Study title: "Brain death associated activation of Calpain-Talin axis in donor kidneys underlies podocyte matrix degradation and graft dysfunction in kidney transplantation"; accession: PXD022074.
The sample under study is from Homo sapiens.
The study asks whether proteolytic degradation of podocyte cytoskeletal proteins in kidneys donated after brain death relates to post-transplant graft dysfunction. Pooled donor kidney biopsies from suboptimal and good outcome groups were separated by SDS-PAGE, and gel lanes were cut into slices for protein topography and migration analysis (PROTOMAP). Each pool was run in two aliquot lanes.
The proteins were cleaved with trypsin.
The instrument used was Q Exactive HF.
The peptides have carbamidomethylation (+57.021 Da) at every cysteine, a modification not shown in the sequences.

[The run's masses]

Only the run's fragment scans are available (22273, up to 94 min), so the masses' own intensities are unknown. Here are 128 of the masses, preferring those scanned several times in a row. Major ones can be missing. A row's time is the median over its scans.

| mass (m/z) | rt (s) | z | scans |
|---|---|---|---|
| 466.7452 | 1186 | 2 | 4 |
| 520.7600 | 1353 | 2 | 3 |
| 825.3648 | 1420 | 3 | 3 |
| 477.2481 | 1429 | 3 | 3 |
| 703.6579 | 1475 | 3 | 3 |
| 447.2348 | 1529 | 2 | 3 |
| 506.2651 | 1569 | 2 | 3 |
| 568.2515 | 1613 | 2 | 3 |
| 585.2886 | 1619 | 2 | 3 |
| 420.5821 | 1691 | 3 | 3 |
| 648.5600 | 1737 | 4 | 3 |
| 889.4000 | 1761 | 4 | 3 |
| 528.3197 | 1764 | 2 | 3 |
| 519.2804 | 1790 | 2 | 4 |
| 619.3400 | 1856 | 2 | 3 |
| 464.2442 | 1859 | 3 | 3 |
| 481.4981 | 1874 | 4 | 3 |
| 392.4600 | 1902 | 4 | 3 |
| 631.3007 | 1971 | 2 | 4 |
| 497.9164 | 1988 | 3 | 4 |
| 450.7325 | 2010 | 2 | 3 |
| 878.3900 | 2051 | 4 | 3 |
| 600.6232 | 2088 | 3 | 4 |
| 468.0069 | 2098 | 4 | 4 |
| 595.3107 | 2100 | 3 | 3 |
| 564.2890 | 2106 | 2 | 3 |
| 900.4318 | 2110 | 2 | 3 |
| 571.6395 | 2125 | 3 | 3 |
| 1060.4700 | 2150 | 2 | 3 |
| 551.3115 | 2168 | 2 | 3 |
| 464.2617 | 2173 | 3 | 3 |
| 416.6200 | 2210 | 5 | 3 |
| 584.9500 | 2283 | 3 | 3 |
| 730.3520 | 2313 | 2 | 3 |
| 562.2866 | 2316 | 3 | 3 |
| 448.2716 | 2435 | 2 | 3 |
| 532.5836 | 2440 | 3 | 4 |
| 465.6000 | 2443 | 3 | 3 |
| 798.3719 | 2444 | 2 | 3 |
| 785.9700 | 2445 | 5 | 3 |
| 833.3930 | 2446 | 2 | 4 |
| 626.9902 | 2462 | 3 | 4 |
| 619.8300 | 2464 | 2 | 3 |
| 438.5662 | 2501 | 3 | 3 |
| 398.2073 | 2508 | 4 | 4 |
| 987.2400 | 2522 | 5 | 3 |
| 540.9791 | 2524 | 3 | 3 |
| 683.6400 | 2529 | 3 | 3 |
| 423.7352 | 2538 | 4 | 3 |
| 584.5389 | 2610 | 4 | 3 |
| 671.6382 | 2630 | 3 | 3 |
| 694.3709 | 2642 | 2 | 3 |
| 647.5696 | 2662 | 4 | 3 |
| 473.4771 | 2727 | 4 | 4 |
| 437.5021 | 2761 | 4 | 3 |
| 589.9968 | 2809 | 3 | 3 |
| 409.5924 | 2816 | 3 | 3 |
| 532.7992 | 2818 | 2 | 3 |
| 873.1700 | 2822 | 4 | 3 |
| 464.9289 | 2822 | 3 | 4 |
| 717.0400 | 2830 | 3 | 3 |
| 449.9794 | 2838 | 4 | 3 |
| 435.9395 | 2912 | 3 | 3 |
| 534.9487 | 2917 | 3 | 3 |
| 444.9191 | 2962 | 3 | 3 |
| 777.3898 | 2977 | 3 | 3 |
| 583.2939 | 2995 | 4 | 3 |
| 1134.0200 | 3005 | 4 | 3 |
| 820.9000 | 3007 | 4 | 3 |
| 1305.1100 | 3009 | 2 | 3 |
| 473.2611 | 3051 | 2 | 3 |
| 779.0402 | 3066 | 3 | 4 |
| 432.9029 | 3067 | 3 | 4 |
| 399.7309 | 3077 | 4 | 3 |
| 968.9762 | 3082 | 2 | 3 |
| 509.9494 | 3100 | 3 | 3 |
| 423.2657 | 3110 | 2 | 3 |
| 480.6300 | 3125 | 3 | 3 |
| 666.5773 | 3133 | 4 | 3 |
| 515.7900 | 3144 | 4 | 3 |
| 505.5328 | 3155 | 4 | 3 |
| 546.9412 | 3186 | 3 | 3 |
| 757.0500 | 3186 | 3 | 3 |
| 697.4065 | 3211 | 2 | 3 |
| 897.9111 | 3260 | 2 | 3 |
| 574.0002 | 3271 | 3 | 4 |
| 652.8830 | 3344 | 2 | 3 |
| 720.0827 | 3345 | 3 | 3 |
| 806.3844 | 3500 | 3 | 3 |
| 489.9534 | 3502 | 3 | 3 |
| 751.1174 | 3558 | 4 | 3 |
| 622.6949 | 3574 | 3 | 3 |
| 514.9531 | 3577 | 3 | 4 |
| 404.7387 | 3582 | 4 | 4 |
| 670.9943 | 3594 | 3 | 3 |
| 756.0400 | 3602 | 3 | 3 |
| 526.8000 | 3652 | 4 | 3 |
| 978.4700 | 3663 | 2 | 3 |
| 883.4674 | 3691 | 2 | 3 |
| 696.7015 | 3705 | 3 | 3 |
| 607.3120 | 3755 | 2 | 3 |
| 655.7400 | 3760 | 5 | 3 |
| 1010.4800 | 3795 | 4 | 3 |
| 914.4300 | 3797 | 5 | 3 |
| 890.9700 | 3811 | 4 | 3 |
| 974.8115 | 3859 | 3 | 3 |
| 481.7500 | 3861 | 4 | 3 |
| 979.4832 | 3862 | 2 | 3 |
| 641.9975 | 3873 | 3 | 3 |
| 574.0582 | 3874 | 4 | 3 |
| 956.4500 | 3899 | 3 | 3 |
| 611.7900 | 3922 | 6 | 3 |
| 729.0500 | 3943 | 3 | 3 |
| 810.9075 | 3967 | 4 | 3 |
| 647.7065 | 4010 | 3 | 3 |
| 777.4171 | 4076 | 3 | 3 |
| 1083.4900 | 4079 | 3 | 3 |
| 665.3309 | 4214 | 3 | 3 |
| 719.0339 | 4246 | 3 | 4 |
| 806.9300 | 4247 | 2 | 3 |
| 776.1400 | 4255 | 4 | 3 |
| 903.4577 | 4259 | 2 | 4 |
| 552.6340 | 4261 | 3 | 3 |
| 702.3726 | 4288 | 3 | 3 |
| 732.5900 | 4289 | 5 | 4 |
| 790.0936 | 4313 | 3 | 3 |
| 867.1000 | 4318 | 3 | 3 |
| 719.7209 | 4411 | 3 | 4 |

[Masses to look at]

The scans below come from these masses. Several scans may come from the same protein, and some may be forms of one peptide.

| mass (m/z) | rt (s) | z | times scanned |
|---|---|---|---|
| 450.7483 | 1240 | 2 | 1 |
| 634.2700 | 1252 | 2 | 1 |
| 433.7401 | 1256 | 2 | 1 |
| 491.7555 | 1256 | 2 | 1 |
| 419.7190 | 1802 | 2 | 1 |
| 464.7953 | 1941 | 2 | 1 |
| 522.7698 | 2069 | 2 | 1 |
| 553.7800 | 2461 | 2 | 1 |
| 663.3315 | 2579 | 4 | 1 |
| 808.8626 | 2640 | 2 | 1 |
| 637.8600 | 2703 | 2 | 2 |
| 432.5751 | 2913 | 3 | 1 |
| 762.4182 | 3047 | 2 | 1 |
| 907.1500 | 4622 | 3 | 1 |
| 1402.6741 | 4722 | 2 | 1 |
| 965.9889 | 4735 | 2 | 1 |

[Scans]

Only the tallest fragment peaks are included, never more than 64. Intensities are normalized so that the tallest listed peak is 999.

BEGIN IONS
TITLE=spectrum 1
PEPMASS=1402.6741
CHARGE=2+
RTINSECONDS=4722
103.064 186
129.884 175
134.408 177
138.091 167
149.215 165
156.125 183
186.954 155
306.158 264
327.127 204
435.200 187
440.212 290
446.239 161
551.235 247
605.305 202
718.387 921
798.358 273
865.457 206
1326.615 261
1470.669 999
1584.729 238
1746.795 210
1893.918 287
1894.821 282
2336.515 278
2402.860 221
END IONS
Ranked matches:
#1 TQEPDNLLFYLGSSTASDFLAVEMR [90%]
From: Laminin subunit alpha-1 (LAMA1, P25391)
Assignments:
306.16 y2
327.13 PDN internal
435.20 y3
440.21 PDNL internal
605.31 y5
718.39 y6
798.36 b7
865.46 y7
1470.67 y14

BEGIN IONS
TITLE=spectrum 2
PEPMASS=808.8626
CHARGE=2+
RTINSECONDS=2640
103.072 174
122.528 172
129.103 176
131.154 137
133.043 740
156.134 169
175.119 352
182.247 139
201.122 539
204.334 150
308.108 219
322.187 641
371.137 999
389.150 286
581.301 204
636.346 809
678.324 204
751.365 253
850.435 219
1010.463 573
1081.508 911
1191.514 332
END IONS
Ranked matches:
#1 EVCFACVDGKEFR [99%]
From: Clathrin heavy chain 1 (CLTC, Q00610)
Assignments:
133.04 C(cam) immonium
175.12 y1
201.12 a2
308.11 CF internal
322.19 y2
371.14 b3-H2O
389.15 b3
636.35 y5
751.37 y6
850.44 y7
1010.46 y8
1081.51 y9

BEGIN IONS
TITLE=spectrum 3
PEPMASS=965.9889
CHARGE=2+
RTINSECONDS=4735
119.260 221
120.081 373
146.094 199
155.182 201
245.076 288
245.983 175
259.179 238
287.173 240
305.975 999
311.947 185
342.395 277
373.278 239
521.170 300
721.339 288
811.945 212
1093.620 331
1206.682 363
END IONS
Ranked matches:
#1 EDFM[+15.9949]SVLSDIEYILIK [90%]
From: Laminin subunit alpha-1 (LAMA1, P25391)
Assignments:
120.08 F immonium
245.08 b2
373.28 y3
521.17 b4-H2O
1093.62 y9
1206.68 y10

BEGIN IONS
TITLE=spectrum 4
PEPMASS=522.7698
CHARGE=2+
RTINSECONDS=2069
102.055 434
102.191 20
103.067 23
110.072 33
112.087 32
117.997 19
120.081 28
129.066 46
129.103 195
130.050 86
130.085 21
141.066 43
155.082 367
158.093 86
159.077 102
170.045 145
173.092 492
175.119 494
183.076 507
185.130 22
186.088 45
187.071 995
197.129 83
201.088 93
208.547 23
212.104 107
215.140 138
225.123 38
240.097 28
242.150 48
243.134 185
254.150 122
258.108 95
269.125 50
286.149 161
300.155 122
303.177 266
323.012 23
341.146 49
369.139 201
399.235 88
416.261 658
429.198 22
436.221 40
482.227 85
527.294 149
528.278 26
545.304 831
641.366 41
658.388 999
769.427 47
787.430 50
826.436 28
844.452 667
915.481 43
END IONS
Ranked matches:
#1 EQEIELQR [75%]
Assignments:
102.06 a1
112.09 R-NH3 immonium
158.09 y1-NH3
175.12 y1
215.14 EI-CO internal
225.12 EI-H2O internal
240.10 b2-H2O
242.15 LQ internal
243.13 EI internal
258.11 b2
286.15 y2-NH3
303.18 y2
369.14 b3-H2O
399.24 y3-NH3
416.26 y3
482.23 b4-H2O
527.29 y4-H2O
528.28 y4-NH3
545.30 y4
641.37 y5-NH3
658.39 y5
769.43 y6-H2O
787.43 y6
915.48 y7

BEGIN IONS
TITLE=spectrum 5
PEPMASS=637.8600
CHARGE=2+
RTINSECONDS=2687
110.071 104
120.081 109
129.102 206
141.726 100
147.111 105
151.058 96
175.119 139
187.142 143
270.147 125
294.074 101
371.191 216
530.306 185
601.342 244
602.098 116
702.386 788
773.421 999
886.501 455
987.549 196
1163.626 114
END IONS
Ranked matches:
#1 SSLTLATAINQR [99%]
From: E3 ubiquitin-protein ligase RNF213 (RNF213, Q63HN8)
Assignments:
175.12 y1
270.15 b3-H2O
371.19 b4-H2O
530.31 y4
601.34 y5
702.39 y6
773.42 y7
886.50 y8
987.55 y9

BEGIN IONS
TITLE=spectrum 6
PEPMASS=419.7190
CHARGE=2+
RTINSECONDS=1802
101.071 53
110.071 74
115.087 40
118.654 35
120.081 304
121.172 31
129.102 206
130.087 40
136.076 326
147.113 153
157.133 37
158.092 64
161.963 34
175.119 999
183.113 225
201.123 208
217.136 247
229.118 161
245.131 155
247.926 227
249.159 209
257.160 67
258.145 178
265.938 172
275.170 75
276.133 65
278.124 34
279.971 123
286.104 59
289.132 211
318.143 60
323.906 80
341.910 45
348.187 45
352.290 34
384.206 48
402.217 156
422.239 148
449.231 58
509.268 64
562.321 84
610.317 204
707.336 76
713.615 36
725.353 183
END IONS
Ranked matches:
#1 LDTSFQK [99%]
From: Nesprin-2 (SYNE2, Q8WXH0)
Assignments:
101.07 Q immonium
120.08 F immonium
129.10 y1-H2O
130.09 y1-NH3
147.11 y1
201.12 a2
229.12 b2
257.16 y2-H2O
258.15 y2-NH3
275.17 y2
422.24 y3
509.27 y4
610.32 y5
707.34 y6-H2O
725.35 y6

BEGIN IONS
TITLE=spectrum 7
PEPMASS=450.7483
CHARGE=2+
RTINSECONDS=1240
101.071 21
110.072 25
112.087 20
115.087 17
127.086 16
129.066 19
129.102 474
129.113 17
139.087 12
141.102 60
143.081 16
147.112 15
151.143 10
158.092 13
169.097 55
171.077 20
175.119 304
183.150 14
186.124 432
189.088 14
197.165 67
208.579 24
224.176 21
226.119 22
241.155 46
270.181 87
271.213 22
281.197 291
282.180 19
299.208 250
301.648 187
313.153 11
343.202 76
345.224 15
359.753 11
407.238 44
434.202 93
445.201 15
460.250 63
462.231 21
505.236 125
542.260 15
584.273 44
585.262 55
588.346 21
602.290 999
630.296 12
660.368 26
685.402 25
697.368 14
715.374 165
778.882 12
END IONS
Ranked matches:
#1 GKLPAGSDR [99%]
From: Laminin subunit alpha-1 (LAMA1, P25391)
Assignments:
101.07 AG-CO internal
112.09 R-NH3 immonium
129.07 AG internal
129.11 R immonium
158.09 y1-NH3
169.10 b2-NH3
175.12 y1
186.12 b2
226.12 PAG internal
271.21 a3
281.20 b3-H2O
282.18 b3-NH3
299.21 b3
301.65 y6^2
313.15 PAGS internal
434.20 y4
505.24 y5
585.26 y6-NH3
602.29 y6
697.37 y7-H2O
715.37 y7

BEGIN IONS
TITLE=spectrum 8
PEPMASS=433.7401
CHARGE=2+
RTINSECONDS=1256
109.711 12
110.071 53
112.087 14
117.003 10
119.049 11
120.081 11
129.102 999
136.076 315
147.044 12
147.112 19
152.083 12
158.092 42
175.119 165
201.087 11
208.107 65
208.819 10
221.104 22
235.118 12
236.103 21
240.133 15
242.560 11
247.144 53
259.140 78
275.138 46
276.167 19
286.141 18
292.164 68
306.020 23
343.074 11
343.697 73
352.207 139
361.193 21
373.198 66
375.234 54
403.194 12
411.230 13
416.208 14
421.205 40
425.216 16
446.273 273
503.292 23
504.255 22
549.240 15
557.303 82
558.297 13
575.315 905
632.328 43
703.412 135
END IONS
Ranked matches:
#1 YKEAVTR [99%]
From: Nesprin-2 (SYNE2, Q8WXH0)
Assignments:
112.09 R-NH3 immonium
136.08 Y immonium
158.09 y1-NH3
175.12 y1
201.09 EA internal
259.14 y2-NH3
275.14 b2-NH3
276.17 y2
292.16 b2
343.70 y6-NH3^2
352.21 y6^2
375.23 y3
403.19 b3-H2O
421.21 b3
446.27 y4
557.30 y5-H2O
575.32 y5
703.41 y6

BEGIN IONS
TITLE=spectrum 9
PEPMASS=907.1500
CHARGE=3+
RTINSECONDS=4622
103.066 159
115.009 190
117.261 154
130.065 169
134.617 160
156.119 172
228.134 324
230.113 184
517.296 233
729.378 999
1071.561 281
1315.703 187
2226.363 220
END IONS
Ranked matches:
#1 ASLAQFEQKWTMLITQLPDIQEK as its M+1 isotope [60%]
From: Nesprin-2 (SYNE2, Q8WXH0), if the peptide is right
Assignments:
230.11 TQ internal
517.30 y4
729.38 y6
1071.56 y9
1315.70 y22-NH3^2

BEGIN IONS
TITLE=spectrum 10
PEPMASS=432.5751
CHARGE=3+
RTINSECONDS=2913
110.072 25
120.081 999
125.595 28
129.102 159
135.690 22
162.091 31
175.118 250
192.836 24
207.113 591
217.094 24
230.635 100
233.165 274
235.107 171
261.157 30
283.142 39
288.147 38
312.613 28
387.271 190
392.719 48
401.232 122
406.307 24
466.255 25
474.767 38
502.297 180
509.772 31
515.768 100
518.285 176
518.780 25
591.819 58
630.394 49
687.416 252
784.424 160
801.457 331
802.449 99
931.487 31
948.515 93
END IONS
Ranked matches:
#1 IFTPAAPVHTNK [60%]
From: Putative divalent cation/proton antiporter TMEM165 (TMEM165, Q9HC07), if the peptide is right
Assignments:
110.07 H immonium
120.08 F immonium
129.10 y1-H2O
233.17 a2
261.16 b2
509.77 y10-NH3^2
518.29 b10^2
591.82 y11^2

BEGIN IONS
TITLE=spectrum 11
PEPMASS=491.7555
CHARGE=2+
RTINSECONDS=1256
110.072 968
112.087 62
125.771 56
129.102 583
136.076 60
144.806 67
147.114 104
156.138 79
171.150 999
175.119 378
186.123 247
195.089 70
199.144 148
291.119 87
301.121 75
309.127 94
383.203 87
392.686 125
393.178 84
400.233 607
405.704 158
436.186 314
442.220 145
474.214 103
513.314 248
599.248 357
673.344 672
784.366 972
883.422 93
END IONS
Ranked matches:
#1 VVGKYCEK [99%]
From: Clathrin heavy chain 1 (CLTC, Q00610)
Assignments:
129.10 y1-H2O
136.08 Y immonium
147.11 y1
171.15 a2
186.12 GK internal
199.14 b2
392.69 y6^2
436.19 y3
442.22 y7^2
599.25 y4
784.37 y6

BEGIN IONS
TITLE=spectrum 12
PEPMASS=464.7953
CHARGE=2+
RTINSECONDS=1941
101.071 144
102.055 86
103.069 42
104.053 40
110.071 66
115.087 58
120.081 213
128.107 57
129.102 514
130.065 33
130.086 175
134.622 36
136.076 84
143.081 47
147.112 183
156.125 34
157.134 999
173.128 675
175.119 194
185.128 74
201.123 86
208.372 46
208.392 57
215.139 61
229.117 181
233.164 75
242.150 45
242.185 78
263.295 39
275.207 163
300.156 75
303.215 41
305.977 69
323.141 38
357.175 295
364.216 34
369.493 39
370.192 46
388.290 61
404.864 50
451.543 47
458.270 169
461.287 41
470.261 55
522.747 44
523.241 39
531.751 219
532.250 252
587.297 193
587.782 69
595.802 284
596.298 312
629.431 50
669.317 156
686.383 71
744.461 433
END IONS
Ranked matches:
#1 AIDLQIKK [98%]
From: Nesprin-2 (SYNE2, Q8WXH0)
Assignments:
101.07 Q immonium
129.10 y1-H2O
130.09 y1-NH3
147.11 y1
157.13 a2
185.13 b2
275.21 y2
300.16 b3
357.18 DLQ internal
364.22 y6-NH3^2
388.29 y3
470.26 IDLQ internal
629.43 y5
744.46 y6

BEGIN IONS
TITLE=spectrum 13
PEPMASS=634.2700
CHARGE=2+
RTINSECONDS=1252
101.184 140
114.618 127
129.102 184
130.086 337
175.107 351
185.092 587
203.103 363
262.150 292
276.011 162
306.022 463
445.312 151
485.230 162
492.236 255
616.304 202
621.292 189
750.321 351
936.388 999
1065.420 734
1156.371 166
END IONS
Ranked matches:
#1 TTEGEEETESR [99%]
From: Nesprin-2 (SYNE2, Q8WXH0)
Assignments:
175.11 a2
185.09 b2-H2O
203.10 b2
262.15 y2
492.24 y4
621.29 y5
750.32 y6
936.39 y8
1065.42 y9

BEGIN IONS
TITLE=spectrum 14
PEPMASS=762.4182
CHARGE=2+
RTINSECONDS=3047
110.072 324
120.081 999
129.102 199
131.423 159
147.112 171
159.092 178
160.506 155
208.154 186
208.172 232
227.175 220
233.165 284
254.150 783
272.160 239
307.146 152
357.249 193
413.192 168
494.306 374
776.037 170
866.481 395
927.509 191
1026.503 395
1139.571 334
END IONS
Ranked matches:
#1 ASLLLCGSDLPLHK [90%]
From: Nesprin-2 (SYNE2, Q8WXH0)
Assignments:
110.07 H immonium
129.10 y1-H2O
147.11 y1
227.18 LL internal
254.15 b3-H2O
272.16 b3
494.31 y4
866.48 y8
1026.50 y9
1139.57 y10

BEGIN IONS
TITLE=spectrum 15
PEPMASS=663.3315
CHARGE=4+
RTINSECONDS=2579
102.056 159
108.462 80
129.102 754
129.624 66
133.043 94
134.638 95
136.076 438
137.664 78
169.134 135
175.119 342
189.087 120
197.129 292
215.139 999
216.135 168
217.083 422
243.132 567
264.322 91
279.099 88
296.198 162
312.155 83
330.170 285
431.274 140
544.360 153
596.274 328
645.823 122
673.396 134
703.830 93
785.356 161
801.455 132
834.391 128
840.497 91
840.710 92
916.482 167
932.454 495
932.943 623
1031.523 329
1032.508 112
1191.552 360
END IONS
Ranked matches:
#1 IESELSKPVVYDVCDDQEIQKR [99%]
From: Nesprin-2 (SYNE2, Q8WXH0)
Assignments:
102.06 E immonium
133.04 C(cam) immonium
136.08 Y immonium
169.13 PV-CO internal
175.12 y1
189.09 ES-CO internal
197.13 PV internal
215.14 a2
216.14 SK internal
217.08 ES internal
243.13 b2
279.10 YD internal
296.20 PVV internal
312.16 b3-H2O
330.17 b3
431.27 y3
544.36 y4
596.27 y9^2
673.40 y5
801.46 y6
834.39 y13^2
916.48 y7
932.45 y15^2
1031.52 y8
1191.55 y9

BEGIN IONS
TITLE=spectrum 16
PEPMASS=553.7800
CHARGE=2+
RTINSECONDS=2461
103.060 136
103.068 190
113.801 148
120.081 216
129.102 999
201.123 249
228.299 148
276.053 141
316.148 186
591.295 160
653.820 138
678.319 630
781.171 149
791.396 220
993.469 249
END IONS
Ranked matches:
#1 ISDISMEVGR [99%]
From: Laminin subunit alpha-1 (LAMA1, P25391)
Assignments:
201.12 b2
316.15 b3
591.30 y5
678.32 y6
791.40 y7
993.47 y9

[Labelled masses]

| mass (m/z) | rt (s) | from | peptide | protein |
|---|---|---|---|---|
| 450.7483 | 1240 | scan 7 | GKLPAGSDR | LAMA1 |
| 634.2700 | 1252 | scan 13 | TTEGEEETESR | SYNE2 |
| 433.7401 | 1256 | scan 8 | YKEAVTR | SYNE2 |
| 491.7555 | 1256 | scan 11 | VVGKYCEK | CLTC |
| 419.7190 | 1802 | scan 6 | LDTSFQK | SYNE2 |
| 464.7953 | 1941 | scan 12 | AIDLQIKK | SYNE2 |
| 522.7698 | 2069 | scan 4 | EQEIELQR (uncertain) | - |
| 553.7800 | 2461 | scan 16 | ISDISMEVGR | LAMA1 |
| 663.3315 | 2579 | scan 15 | IESELSKPVVYDVCDDQEIQKR | SYNE2 |
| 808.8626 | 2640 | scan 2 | EVCFACVDGKEFR | CLTC |
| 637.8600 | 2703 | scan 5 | SSLTLATAINQR | RNF213 |
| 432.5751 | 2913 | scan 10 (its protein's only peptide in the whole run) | IFTPAAPVHTNK (uncertain) | TMEM165, if the peptide is right (rests on one peptide) |
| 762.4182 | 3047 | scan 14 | ASLLLCGSDLPLHK | SYNE2 |
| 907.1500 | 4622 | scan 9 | ASLAQFEQKWTMLITQLPDIQEK as its M+1 isotope (uncertain) | SYNE2, if the peptide is right |
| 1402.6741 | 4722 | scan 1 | TQEPDNLLFYLGSSTASDFLAVEMR | LAMA1 |
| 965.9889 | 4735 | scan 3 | EDFM[+15.9949]SVLSDIEYILIK | LAMA1 |

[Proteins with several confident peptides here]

- Scans 1, 3, 7 and 16: 4 peptides of Laminin subunit alpha-1 (LAMA1, P25391). These scans cover residues 1308-1323, 1335-1344, 1383-1391 and 2148-2172 of its 3075 residues.
- Scans 2 and 11: 2 peptides of Clathrin heavy chain 1 (CLTC, Q00610). These scans cover residues 904-911 and 1255-1267 of its 1675 residues.
- Scans 6, 8, 12, 13, 14 and 15: 6 peptides of Nesprin-2 (SYNE2, Q8WXH0). These scans cover residues 535-541, 1230-1243, 3057-3064, 3261-3267, 6041-6062 and 6807-6817 of its 6885 residues. Scan 9 may belong here too.